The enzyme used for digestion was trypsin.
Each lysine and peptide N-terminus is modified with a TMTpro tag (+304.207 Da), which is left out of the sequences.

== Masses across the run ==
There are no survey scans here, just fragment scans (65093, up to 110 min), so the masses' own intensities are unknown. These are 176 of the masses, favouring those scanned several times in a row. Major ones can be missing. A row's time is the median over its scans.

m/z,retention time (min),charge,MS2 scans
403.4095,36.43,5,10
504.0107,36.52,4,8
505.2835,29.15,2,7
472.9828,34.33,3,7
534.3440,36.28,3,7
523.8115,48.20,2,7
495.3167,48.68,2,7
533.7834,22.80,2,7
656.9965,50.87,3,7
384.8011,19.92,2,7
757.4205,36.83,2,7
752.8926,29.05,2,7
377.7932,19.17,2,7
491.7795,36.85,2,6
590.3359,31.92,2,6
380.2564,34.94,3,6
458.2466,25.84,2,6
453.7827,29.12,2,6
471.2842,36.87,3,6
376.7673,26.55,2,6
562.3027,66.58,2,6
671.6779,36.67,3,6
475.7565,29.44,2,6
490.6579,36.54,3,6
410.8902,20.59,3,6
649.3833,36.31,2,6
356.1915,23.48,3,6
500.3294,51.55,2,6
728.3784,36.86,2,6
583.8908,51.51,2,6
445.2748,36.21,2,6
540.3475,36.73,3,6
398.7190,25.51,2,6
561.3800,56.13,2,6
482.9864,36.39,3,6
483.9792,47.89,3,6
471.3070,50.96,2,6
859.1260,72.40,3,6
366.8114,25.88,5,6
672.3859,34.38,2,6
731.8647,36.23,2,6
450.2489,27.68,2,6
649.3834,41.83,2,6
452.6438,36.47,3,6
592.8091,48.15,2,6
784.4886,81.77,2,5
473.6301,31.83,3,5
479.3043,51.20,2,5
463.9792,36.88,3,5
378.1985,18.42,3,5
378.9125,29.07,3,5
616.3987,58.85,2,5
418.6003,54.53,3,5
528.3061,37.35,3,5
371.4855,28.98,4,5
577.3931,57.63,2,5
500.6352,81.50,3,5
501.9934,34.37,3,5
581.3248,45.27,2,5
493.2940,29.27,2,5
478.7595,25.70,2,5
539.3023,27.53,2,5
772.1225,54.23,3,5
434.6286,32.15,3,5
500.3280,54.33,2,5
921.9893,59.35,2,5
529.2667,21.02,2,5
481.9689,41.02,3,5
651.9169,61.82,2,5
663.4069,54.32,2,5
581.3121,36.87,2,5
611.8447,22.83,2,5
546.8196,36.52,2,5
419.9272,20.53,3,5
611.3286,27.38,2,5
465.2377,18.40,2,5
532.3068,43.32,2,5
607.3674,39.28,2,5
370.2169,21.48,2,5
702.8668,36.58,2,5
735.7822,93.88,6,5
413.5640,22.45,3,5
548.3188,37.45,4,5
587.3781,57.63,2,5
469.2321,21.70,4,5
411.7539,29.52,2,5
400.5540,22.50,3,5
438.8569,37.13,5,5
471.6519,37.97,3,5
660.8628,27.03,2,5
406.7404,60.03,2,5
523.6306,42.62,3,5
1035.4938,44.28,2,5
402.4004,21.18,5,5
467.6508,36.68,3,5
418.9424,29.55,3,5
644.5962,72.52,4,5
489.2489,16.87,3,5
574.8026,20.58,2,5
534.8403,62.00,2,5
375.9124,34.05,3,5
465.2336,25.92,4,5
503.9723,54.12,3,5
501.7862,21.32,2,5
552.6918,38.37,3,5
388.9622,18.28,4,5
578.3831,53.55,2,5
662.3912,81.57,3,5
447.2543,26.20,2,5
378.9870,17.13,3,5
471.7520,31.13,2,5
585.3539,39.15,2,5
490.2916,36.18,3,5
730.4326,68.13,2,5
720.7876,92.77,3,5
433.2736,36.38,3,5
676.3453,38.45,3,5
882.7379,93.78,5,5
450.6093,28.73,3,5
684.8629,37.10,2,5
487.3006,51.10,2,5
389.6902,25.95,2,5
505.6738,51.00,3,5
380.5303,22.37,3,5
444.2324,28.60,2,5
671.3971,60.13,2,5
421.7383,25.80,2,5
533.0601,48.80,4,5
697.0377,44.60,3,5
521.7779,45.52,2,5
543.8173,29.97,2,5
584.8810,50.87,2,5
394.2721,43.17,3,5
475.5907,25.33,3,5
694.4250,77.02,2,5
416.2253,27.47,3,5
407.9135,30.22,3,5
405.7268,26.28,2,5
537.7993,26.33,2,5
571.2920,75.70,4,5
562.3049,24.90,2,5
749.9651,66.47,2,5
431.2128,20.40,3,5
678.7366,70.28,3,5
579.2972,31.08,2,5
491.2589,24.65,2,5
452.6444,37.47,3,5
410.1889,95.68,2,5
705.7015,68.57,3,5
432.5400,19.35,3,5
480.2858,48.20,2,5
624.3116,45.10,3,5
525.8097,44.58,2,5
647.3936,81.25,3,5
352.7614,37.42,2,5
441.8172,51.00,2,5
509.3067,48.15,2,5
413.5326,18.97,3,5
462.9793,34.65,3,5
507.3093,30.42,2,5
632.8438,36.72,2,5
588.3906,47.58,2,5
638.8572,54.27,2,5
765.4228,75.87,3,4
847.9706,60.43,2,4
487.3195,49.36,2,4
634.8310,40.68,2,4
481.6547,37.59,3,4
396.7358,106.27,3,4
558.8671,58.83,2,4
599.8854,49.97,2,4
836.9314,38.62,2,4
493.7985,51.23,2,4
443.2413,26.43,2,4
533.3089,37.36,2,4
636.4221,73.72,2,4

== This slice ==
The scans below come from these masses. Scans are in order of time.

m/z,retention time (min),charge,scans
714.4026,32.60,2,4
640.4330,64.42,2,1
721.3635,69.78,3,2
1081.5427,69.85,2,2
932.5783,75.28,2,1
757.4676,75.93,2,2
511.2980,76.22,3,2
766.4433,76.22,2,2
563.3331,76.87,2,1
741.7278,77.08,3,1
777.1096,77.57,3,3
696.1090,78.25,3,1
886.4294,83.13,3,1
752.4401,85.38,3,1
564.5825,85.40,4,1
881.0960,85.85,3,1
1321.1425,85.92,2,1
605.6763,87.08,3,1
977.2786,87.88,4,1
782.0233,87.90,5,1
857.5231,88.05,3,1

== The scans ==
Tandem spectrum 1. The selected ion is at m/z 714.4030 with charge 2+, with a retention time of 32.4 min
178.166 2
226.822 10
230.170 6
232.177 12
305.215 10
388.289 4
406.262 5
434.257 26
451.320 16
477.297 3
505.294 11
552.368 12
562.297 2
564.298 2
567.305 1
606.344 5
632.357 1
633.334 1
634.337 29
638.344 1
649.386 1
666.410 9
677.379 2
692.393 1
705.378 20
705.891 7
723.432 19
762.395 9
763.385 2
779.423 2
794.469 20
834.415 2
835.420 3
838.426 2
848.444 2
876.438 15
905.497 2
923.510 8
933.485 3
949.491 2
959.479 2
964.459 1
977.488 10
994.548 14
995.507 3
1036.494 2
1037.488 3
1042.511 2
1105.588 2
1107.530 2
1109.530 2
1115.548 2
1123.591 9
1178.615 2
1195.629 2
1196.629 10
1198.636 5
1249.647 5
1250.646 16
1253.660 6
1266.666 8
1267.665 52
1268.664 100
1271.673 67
Assignments:
y1	451.320
y2	552.368
y3	666.410
y4	723.432
y5	794.469
y6	923.510
y7	994.548
b1	434.257
b2	505.294
b3	634.337
b4	705.378
b5	762.395
b6	876.438
b7	977.488
y3-17	649.386
y6-18	905.497
b7-18	959.479
a1	406.262
a2	477.297
a3	606.344
a4	677.379
a6	848.444
a7	949.491
precursor-17^2+	705.891
tag ion	305.215
Assignment: EAEAGNTK
Conf.: very high, 99%

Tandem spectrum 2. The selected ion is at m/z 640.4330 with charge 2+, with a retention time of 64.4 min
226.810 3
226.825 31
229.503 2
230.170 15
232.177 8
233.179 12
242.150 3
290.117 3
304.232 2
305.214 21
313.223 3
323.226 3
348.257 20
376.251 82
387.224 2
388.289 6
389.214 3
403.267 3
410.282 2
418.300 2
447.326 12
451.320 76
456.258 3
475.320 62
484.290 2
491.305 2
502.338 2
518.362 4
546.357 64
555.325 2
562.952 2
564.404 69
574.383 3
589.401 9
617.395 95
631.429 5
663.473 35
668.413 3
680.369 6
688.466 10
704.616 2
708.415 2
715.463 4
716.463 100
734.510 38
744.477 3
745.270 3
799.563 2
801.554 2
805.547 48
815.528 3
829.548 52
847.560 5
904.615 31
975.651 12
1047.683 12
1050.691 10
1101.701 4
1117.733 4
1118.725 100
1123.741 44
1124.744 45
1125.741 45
Assignments:
y1	451.320
y2	564.404
y3	663.473
y4	734.510
y5	805.547
y6	904.615
b1	376.251
b2	475.320
b3	546.357
b4	617.395
b5	716.463
b6	829.548
a1	348.257
a2	447.326
a3	518.362
a4	589.401
a5	688.466
a6	801.554
precursor-18^2+	631.429
internal VAA	242.150
tag ion	305.214
Assignment: AVAAVLK
Conf.: very high, 98%

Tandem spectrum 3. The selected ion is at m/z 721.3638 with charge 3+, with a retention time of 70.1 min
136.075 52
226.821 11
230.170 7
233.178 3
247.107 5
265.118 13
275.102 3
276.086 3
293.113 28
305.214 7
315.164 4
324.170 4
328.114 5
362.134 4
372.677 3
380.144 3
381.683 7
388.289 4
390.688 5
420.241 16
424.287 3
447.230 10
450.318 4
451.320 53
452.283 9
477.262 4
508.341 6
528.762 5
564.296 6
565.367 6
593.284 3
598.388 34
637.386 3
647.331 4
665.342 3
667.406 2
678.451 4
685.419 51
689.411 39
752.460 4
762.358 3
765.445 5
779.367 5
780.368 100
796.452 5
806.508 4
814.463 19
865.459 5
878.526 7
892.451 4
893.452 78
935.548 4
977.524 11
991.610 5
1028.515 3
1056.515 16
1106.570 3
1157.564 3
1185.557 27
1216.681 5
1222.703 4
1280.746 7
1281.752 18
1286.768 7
Assignments:
y1	451.320
y2	598.388
y3	685.419
y4	814.463
y5	977.524
y6	1106.570
b1	420.241
b2	477.262
b3	564.296
b4	665.342
b5	780.368
b6	893.452
b7	1056.515
b8	1185.557
y3-18	667.406
y4-18	796.452
b4-18	647.331
b5-18	762.358
a6	865.459
a7	1028.515
a8	1157.564
internal YE-28	265.118
internal YE-18	275.102
internal YE	293.113
internal YES-18	362.134
internal YES	380.144
Imm-Y	136.075
tag ion	305.214
Assignment: N[Deamidated]GSTDIYEYESFK
Conf.: very high, 99%

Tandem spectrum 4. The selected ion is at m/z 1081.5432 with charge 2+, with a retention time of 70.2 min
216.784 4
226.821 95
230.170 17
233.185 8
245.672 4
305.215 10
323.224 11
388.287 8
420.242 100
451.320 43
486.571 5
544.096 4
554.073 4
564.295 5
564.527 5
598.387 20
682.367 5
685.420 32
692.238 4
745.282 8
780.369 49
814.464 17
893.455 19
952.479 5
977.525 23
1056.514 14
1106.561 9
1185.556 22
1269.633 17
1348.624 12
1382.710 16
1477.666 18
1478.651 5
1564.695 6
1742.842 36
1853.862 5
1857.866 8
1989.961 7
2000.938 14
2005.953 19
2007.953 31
The same neutral mass as scan 3, at another charge and at about the same time. Shared peaks include scan 3's b7, b8, y1, y2, y3, y4, y5 and y6.
Assignments:
y1	451.320
y2	598.387
y3	685.420
y4	814.464
y5	977.525
y6	1106.561
y7	1269.633
y8	1382.710
y12	1742.842
b1	420.242
b3	564.295
b5	780.369
b6	893.455
b7	1056.514
b8	1185.556
b9	1348.624
b10	1477.666
b11	1564.695
tag ion	305.215
Assignment: N[Deamidated]GSTDIYEYESFK
Conf.: very high, 99%

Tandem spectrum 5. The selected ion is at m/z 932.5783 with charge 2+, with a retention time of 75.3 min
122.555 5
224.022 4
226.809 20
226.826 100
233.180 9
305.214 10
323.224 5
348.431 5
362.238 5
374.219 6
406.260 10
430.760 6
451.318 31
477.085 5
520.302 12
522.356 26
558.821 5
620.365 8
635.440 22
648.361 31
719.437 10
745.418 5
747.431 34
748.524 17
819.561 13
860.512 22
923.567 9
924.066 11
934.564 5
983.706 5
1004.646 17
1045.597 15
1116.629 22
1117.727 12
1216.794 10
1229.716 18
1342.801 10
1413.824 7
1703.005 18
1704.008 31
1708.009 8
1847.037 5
Assignments:
y1	451.318
y2	522.356
y3	635.440
y4	748.524
y5	819.561
y7	1004.646
y8	1117.727
y9	1216.794
b1	406.260
b2	520.302
b3	648.361
b4	747.431
b5	860.512
b7	1045.597
b8	1116.629
b9	1229.716
b10	1342.801
b11	1413.824
a3	620.365
a4	719.437
precursor-18^2+	923.567
precursor-17^2+	924.066
tag ion	305.214
Assignment: TNQVLGQALLAK
Conf.: very high, 99%

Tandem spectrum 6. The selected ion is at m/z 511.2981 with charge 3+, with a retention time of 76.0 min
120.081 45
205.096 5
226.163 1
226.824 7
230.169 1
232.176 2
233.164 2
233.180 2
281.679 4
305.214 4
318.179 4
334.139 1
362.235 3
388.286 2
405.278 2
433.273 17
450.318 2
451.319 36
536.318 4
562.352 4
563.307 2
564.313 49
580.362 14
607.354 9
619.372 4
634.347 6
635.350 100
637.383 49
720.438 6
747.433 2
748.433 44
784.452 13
Assignments:
y1	451.319
y1^2+	226.163
y2	580.362
y3	637.383
y4	784.452
b1	362.235
b2	433.273
b3	564.313
b4	635.350
b5	748.433
y2-18	562.352
y2-18^2+	281.679
y3-18	619.372
a2	405.278
a3	536.318
a4	607.354
a5	720.438
internal FG	205.096
internal LFG	318.179
internal FGE	334.139
Imm-F	120.081
tag ion	305.214
Assignment: GAMALFGEK
Conf.: very high, 99%

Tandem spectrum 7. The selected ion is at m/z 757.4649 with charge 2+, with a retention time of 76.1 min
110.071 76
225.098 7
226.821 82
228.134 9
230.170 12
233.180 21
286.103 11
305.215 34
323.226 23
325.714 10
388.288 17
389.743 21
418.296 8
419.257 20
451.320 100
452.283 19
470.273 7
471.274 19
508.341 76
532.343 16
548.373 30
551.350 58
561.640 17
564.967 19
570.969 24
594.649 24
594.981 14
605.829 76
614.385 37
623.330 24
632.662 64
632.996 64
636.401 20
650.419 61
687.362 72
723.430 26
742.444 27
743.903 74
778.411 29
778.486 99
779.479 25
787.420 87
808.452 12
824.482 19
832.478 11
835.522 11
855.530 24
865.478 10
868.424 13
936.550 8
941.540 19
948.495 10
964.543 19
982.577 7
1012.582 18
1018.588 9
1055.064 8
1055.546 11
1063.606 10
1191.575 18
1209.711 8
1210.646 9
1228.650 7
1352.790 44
Assignments:
y1	451.320
y5	835.522
b1	419.257
b2	532.343
b4	808.452
b5	865.478
b6	964.543
b7	1063.606
a6	936.550
tag ion	305.215
Assignment: NIFEGVVK
Conf.: high, 90%
Probably mixed in: FVVQYATDSMTSQGK, 3+, precursor 757.40. Ions: y2 508.341, b2 551.350, y3 636.401, b3 650.419, y4 723.430, y5 824.482, b5 941.540, b6 1012.582, b8 1228.650

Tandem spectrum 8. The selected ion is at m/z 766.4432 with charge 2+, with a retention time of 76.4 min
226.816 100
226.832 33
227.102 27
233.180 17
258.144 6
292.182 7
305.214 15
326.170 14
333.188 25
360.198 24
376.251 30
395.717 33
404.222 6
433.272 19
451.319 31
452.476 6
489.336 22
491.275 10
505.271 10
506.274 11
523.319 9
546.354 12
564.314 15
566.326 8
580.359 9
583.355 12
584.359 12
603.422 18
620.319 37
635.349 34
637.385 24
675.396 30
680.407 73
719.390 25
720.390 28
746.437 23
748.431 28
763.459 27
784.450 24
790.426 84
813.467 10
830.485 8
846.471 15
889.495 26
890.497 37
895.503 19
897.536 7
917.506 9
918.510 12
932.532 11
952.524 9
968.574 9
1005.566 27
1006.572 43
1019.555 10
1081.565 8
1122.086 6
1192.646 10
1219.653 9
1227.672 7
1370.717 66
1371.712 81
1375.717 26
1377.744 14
The same neutral mass as scan 6, in a different charge state and at about the same time. Shared peaks include scan 6's b2, b3, b4, b5, y1, y2, y3 and y4.
Assignments:
y1	451.319
y2	580.359
y3	637.385
y4	784.450
y5	897.536
y6	968.574
b2	433.272
b3	564.314
b4	635.349
b5	748.431
b6	895.503
b7	952.524
b8	1081.565
tag ion	305.214
Assignment: GAMALFGEK
Conf.: very high, 99%
Probably mixed in: GEEVAVLTDAPEVPPPITR, 3+, precursor 765.42. Ions: b2 491.275, y5 583.355, b3 620.319, y6 680.407, b4 719.390, b5 790.426, b6 889.495, y9 1005.566

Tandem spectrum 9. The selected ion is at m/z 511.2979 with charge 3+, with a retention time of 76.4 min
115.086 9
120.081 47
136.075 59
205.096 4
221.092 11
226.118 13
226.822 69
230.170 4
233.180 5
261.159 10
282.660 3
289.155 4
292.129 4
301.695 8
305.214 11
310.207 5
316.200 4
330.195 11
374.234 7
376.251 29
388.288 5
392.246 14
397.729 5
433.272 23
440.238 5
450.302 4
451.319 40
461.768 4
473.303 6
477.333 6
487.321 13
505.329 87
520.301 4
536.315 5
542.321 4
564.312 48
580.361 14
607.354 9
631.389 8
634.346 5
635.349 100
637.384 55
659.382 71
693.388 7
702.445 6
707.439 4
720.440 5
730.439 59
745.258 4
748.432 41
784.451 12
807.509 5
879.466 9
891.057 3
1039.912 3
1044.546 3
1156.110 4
The same neutral mass as scan 8, in a different charge state and at about the same time. Shared peaks include that scan's b2, b3, b4, b5, y1, y2, y3 and y4.
Assignments:
y1	451.319
y2	580.361
y3	637.384
y4	784.451
b2	433.272
b3	564.312
b4	635.349
b5	748.432
a3	536.315
a4	607.354
a5	720.440
Imm-F	120.081
tag ion	305.214
Assignment: GAMALFGEK
Conf.: high, 95%

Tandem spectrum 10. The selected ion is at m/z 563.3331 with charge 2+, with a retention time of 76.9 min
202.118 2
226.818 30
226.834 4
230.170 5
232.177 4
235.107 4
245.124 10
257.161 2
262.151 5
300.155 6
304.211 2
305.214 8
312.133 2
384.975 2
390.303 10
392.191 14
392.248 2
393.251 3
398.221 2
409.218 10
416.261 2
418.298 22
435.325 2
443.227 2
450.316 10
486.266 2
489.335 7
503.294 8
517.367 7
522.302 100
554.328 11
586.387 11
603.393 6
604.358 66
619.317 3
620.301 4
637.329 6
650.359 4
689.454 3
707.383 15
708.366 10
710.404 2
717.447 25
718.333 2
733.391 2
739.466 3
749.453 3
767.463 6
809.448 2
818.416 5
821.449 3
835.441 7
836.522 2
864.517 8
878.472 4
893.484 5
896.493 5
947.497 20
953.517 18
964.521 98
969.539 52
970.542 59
Assignments:
y2	262.151
y3	409.218
y4	522.302
y5	637.329
y6	708.366
b1	418.298
b2	489.335
b3	604.358
b4	717.447
b5	864.517
y2-17	245.124
y3-17	392.191
y5-18	619.317
y5-17	620.301
a1	390.303
a4	689.454
a5	836.522
precursor-18^2+	554.328
internal FS	235.107
internal ADI	300.155
tag ion	305.214
Assignment: LADIFSR
Conf.: very high, 98%

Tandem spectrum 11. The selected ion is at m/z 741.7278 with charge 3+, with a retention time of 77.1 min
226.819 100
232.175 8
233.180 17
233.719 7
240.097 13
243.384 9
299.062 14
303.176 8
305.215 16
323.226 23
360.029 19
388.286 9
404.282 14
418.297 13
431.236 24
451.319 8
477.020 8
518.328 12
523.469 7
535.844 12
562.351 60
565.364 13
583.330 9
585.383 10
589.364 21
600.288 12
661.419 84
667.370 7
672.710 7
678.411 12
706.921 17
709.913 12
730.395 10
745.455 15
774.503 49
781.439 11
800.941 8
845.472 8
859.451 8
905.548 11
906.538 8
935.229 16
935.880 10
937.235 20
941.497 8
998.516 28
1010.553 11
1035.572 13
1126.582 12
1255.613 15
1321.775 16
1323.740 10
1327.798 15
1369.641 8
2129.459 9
Assignments:
y2	303.176
y3	431.236
y5	730.395
b1	404.282
b3	562.351
b4	661.419
b5	774.503
b6	905.548
y4-17	600.288
y7-64	941.497
y8-64	998.516
tag ion	305.215
Assignment: VSAVLMQQGQM[Oxidation]IWQQR
Conf.: high, 90%
Close rivals: VSAVLM[Oxidation]QQGQMIWQQR (very low, 10%)
These differ only in where the modification sits.

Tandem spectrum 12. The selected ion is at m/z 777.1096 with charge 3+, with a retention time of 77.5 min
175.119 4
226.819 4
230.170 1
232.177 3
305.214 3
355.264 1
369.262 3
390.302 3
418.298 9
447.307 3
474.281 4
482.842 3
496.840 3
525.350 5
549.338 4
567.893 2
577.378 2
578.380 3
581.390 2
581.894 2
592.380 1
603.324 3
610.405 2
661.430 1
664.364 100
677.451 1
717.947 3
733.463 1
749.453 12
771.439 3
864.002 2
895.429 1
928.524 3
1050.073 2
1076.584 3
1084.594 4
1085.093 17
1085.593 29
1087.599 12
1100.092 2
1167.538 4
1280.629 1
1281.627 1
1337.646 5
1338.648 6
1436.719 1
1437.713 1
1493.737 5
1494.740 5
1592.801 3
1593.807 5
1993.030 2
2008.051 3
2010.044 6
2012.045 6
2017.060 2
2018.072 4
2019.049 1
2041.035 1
Assignments:
y1	175.119
y3	474.281
y4	603.324
y6	895.429
y9	1167.538
y10	1280.629
y11	1337.646
y12	1436.719
y13	1493.737
y14	1592.801
b1^2+	369.262
b3^2+	447.307
b4^2+	496.840
b5^2+	525.350
b6^2+	581.894
b7^2+	610.405
b9^2+	717.947
b11^2+	864.002
b12^2+	928.524
precursor-17^3+	771.439
tag ion	305.214
y10 iso1	1281.627
y11 iso1	1338.648
y12 iso1	1437.713
y13 iso1	1494.740
y14 iso1	1593.807
Assignment: KVGVGLGTNYEEWLR
Conf.: very high, 99%

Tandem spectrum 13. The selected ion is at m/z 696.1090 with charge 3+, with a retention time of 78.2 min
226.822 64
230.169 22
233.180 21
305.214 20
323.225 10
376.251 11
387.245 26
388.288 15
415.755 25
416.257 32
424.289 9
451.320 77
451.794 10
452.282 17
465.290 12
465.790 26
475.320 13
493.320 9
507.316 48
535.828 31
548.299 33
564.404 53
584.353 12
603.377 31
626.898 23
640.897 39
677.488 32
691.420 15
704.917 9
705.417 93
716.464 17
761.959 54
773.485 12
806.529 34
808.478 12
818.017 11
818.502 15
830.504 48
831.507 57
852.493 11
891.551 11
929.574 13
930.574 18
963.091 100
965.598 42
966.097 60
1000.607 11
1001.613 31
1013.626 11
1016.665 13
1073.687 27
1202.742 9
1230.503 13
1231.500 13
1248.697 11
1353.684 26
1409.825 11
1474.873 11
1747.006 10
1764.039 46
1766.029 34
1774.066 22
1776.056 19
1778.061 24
Assignments:
y1	451.320
y2	564.404
y3	677.488
y4	806.529
y6	1016.665
y7	1073.687
y9^2+	818.017
b1	452.282
b3	1013.626
b3^2+	507.316
b4^2+	535.828
b5^2+	584.353
b6^2+	640.897
b7	1409.825
b7^2+	705.417
b8^2+	761.959
b9^2+	818.502
y5-17^2+	451.794
a1	424.289
tag ion	305.214
Assignment: FKEGPIEILK
Conf.: very high, 99%

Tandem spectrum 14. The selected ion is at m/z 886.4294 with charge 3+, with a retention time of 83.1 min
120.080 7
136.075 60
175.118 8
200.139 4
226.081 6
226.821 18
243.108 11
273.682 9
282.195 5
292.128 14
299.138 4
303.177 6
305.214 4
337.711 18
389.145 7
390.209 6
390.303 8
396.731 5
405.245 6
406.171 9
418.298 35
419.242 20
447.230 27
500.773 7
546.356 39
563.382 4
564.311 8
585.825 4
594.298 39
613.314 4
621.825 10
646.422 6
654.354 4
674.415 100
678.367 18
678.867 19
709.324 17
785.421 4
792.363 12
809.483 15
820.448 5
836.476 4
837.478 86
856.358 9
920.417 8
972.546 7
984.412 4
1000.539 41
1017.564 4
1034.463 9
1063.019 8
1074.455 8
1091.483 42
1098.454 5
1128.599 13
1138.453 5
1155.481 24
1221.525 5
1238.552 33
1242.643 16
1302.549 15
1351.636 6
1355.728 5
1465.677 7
Assignments:
y1	175.118
y2	303.177
y3	390.209
y4	447.230
y5	594.298
y6	709.324
y7	856.358
y8	984.412
y9	1098.454
y10	1155.481
y11	1302.549
b1	418.298
b2	546.356
b3	674.415
b4	837.478
b5	1000.539
b6	1128.599
b7	1242.643
b8	1355.728
y7-64	792.363
y8-64	920.417
y9-64	1034.463
y10-64	1091.483
y10-17	1138.453
y11-64	1238.552
y12-64	1351.636
y13-64	1465.677
b4-17	820.448
a1	390.303
a3	646.422
a4	809.483
a5	972.546
internal QN	243.108
internal QY	292.128
internal YQN	406.171
Imm-F	120.080
Imm-Y	136.075
tag ion	305.214
Assignment: IQQYYQNLFGNQM[Oxidation]DFGSQR
Conf.: very high, 99%

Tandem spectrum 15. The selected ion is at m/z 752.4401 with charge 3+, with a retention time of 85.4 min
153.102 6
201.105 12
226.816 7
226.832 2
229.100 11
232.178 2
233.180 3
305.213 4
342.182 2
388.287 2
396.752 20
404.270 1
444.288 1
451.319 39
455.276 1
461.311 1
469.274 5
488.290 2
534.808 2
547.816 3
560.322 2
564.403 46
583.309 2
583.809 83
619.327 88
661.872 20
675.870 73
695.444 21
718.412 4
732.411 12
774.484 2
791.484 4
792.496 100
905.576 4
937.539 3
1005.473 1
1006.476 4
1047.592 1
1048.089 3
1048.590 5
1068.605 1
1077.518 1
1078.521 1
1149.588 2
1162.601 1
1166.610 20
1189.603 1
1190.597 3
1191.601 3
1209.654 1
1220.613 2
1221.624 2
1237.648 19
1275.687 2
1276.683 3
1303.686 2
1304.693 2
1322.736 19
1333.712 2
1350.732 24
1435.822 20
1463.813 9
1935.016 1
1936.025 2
Assignments:
y1	451.319
y2	564.403
y3	695.444
y4	792.496
y4^2+	396.752
y5	905.576
b1	461.311
b5	937.539
b5^2+	469.274
b8	1166.610
b8^2+	583.809
b9	1237.648
b9^2+	619.327
b10	1350.732
b10^2+	675.870
b11	1463.813
b11^2+	732.411
y4-18	774.484
b8-17	1149.588
b9-17	1220.613
b10-17	1333.712
a9	1209.654
a10	1322.736
a11	1435.822
internal PM-28	201.105
internal PM	229.100
internal IPM	342.182
tag ion	305.213
b9-17 iso1	1221.624
Assignment: RFSLEGGDALIPMLK
Conf.: very high, 99%

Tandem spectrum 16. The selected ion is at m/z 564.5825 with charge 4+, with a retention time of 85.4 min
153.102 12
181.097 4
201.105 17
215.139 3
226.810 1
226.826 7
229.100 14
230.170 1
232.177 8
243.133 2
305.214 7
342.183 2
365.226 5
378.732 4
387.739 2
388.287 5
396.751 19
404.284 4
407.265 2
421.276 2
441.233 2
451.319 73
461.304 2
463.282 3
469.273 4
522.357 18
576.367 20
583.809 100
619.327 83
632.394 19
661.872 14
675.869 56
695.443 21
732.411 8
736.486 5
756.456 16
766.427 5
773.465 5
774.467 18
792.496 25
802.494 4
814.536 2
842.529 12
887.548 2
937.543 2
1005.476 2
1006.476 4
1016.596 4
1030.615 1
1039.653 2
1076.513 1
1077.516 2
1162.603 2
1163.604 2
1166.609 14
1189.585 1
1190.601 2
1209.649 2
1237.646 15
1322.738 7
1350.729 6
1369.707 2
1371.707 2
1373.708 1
The same neutral mass as scan 15, at another charge and at about the same time. The peaks in common include scan 15's b9^2+, b10, b10^2+, b11^2+, y1, y3, y4 and y4^2+.
Assignments:
y1	451.319
y3	695.443
y4	792.496
y4^2+	396.751
b5	937.543
b5^2+	469.273
b8	1166.609
b8^2+	583.809
b9	1237.646
b9^2+	619.327
b10	1350.729
b10^2+	675.869
b11^2+	732.411
a9	1209.649
a10	1322.738
internal PM-28	201.105
internal LE-28	215.139
internal PM	229.100
internal LE	243.133
internal IPM	342.183
tag ion	305.214
Assignment: RFSLEGGDALIPMLK
Conf.: very high, 99%

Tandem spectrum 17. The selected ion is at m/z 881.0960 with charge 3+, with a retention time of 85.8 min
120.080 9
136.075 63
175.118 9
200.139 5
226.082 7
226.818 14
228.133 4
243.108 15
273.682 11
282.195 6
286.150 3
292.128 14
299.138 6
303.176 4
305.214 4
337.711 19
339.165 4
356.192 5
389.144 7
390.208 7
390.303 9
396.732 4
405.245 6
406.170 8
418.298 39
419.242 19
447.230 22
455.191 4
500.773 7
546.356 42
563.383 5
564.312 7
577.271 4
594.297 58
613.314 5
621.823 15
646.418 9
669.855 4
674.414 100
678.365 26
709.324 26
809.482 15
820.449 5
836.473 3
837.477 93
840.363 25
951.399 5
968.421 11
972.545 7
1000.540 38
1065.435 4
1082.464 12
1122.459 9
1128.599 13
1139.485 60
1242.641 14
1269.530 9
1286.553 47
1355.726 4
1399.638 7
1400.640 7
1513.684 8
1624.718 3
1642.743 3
Against scan 14, this peptide measures about 16.00 Da lighter. Shared peaks include scan 14's b7, b8, y1, y2, y3, y4, y5 and y6. Shifted by that mass: scan 14's y7 to 840.363, y8 to 968.421, y9 to 1082.464, y10 to 1139.485, y11 to 1286.553.
Assignments:
y1	175.118
y2	303.176
y3	390.208
y4	447.230
y5	594.297
y6	709.324
y7	840.363
y8	968.421
y9	1082.464
y10	1139.485
y11	1286.553
y12	1399.638
y13	1513.684
b1	418.298
b2	546.356
b3	674.414
b4	837.477
b5	1000.540
b6	1128.599
b7	1242.641
b8	1355.726
y2-17	286.150
y5-17	577.271
y8-17	951.399
y9-17	1065.435
y10-17	1122.459
y11-17	1269.530
y14-17	1624.718
b4-17	820.449
a1	390.303
a3	646.418
a4	809.482
a5	972.545
internal NL-28	200.139
internal NL	228.133
internal QN	243.108
internal QY	292.128
internal QNL	356.192
internal YQN	406.170
internal QYY	455.191
Imm-F	120.080
Imm-Y	136.075
tag ion	305.214
y12 iso1	1400.640
Assignment: IQQYYQNLFGNQMDFGSQR
Conf.: very high, 99%

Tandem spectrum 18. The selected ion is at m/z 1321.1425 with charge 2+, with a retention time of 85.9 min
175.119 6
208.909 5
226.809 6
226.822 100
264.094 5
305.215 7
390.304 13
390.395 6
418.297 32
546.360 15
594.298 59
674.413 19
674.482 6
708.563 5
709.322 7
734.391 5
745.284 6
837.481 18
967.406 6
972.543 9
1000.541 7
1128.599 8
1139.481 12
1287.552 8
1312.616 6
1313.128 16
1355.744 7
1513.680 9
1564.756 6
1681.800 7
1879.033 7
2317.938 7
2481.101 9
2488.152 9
Same neutral mass as scan 17, in a different charge state and at about the same time. Recurring here: scan 17's b5, b6, b8, y1, y5, y6, y10 and y13.
Assignments:
y1	175.119
y5	594.298
y6	709.322
y10	1139.481
y13	1513.680
b1	418.297
b2	546.360
b3	674.413
b4	837.481
b5	1000.541
b6	1128.599
b8	1355.744
a1	390.304
a5	972.543
precursor-17^2+	1312.616
tag ion	305.215
precursor-17^2+ iso1	1313.128
Assignment: IQQYYQNLFGNQMDFGSQR
Conf.: very high, 99%

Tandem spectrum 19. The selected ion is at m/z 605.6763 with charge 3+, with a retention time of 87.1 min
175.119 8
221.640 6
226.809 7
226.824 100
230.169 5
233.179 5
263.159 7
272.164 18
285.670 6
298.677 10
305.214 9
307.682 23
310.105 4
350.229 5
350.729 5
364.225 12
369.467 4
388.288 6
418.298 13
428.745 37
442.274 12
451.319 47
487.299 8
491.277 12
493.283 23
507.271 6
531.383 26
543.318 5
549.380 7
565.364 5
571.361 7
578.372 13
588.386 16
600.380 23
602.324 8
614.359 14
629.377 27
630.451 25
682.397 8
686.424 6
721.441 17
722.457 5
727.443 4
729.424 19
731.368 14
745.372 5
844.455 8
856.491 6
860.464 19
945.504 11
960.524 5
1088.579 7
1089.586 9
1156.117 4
Assignments:
y1	175.119
y6	600.380
y7	729.424
y8	860.464
y10	1088.579
b1	442.274
b1^2+	221.640
b2	543.318
b2^2+	272.164
b3	614.359
b3^2+	307.682
b4	727.443
b4^2+	364.225
b5	856.491
b5^2+	428.745
b2-18^2+	263.159
b3-18^2+	298.677
tag ion	305.214
y10 iso1	1089.586
Assignment: HTAIEVMEGLLAAR
Conf.: very high, 99%

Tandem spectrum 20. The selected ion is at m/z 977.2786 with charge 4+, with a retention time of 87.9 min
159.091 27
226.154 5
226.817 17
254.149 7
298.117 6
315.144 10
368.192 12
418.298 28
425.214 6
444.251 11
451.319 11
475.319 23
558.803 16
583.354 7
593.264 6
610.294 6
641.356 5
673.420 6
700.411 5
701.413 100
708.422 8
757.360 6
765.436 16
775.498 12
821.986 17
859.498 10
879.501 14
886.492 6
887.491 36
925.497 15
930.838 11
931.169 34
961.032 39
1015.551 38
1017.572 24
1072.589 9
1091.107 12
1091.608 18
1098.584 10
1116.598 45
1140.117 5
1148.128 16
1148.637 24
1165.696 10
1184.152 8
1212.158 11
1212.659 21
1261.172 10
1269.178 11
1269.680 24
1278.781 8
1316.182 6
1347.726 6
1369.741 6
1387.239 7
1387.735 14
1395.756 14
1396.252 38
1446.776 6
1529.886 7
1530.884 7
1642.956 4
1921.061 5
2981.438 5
Assignments:
y1	451.319
y4	775.498
y7	1165.696
y7^2+	583.354
y8	1278.781
y9^2+	708.422
y10	1529.886
y11	1642.956
y11^2+	821.986
y12^2+	879.501
y13	1921.061
y13^2+	961.032
y14^2+	1017.572
y15^2+	1091.107
y16^2+	1148.128
y18^2+	1212.158
y19^2+	1269.178
y22^2+	1395.756
y22^3+	930.838
b1	418.298
b2	475.319
b4	701.413
b5	887.491
b6	1015.551
b7	1116.598
b10	1369.741
y22-17^2+	1387.239
b7-18	1098.584
a4	673.420
a5	859.498
internal PGV	254.149
internal WQ	315.144
internal PGVN	368.192
internal PGVNG	425.214
Imm-W	159.091
y22^3+ iso1	931.169
y15^2+ iso1	1091.608
y16^2+ iso1	1148.637
y18^2+ iso1	1212.659
y19^2+ iso1	1269.680
y22-17^2+ iso1	1387.735
y22^2+ iso1	1396.252
y10 iso1	1530.884
Assignment: LGPEWQTPGVNGANFIYDINHLAYRPNLK
Conf.: very high, 99%

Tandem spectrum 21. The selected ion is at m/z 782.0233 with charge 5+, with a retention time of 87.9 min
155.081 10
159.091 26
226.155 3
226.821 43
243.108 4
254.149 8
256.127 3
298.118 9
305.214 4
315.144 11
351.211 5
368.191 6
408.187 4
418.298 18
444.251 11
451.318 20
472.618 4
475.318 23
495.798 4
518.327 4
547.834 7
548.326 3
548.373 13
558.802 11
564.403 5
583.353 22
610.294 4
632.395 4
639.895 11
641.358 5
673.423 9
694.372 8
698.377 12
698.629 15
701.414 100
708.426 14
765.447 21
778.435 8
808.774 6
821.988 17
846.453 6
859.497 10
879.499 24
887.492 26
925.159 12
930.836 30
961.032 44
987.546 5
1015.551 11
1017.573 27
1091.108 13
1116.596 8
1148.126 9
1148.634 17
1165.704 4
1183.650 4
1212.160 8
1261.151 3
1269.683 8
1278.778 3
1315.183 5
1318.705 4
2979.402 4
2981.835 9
Same neutral mass as scan 20, at another charge and at about the same time. Shared peaks include scan 20's y11^2+, y12^2+, y13^2+, y14^2+, y15^2+, y16^2+, y18^2+ and y22^3+.
Assignments:
y1	451.318
y2	564.403
y6^2+	547.834
y7	1165.704
y7^2+	583.353
y8	1278.778
y8^2+	639.895
y9^2+	708.426
y9^3+	472.618
y10^2+	765.447
y11^2+	821.988
y11^3+	548.326
y12^2+	879.499
y13^2+	961.032
y14^2+	1017.573
y15^2+	1091.108
y16^2+	1148.126
y17^2+	1183.650
y18^2+	1212.160
y19^3+	846.453
y20^2+	1318.705
y22^3+	930.836
b1	418.298
b2	475.318
b4	701.414
b5	887.492
b6	1015.551
b7	1116.596
a4	673.423
a5	859.497
internal GP	155.081
internal NGA	243.108
internal PGV	254.149
internal TPG	256.127
internal WQ	315.144
internal PGVN	368.191
Imm-W	159.091
tag ion	305.214
y16^2+ iso1	1148.634
Assignment: LGPEWQTPGVNGANFIYDINHLAYRPNLK
Conf.: very high, 99%

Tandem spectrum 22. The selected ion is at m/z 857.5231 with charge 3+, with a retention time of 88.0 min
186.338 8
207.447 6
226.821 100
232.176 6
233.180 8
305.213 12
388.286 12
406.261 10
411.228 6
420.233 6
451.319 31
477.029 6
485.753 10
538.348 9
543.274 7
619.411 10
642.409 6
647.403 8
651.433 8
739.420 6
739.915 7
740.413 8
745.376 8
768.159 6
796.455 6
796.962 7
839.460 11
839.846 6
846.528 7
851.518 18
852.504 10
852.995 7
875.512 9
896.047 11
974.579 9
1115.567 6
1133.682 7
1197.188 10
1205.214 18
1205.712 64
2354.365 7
Assignments:
y1	451.319
y2	538.348
y3	651.433
y5	851.518
y6^2+	642.409
b1	406.261
b3	647.403
b5	875.512
b6	974.579
b11^2+	896.047
a3	619.411
tag ion	305.213
Assignment: TQLIDVIAEKAELSK
Conf.: very high, 99%

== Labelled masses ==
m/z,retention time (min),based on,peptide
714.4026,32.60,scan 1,EAEAGNTK
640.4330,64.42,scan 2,AVAAVLK
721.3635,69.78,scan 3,N[Deamidated]GSTDIYEYESFK
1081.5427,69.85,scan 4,N[Deamidated]GSTDIYEYESFK
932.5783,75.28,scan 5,TNQVLGQALLAK
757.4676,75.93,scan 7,NIFEGVVK
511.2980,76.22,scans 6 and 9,GAMALFGEK
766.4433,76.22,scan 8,GAMALFGEK
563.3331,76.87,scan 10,LADIFSR
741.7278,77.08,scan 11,VSAVLMQQGQM[Oxidation]IWQQR (site uncertain)
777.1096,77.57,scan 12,KVGVGLGTNYEEWLR
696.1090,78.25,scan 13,FKEGPIEILK
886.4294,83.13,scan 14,IQQYYQNLFGNQM[Oxidation]DFGSQR
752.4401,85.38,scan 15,RFSLEGGDALIPMLK
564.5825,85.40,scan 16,RFSLEGGDALIPMLK
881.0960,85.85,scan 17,IQQYYQNLFGNQMDFGSQR
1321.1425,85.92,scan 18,IQQYYQNLFGNQMDFGSQR
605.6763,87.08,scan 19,HTAIEVMEGLLAAR
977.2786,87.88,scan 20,LGPEWQTPGVNGANFIYDINHLAYRPNLK
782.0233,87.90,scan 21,LGPEWQTPGVNGANFIYDINHLAYRPNLK
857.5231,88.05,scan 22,TQLIDVIAEKAELSK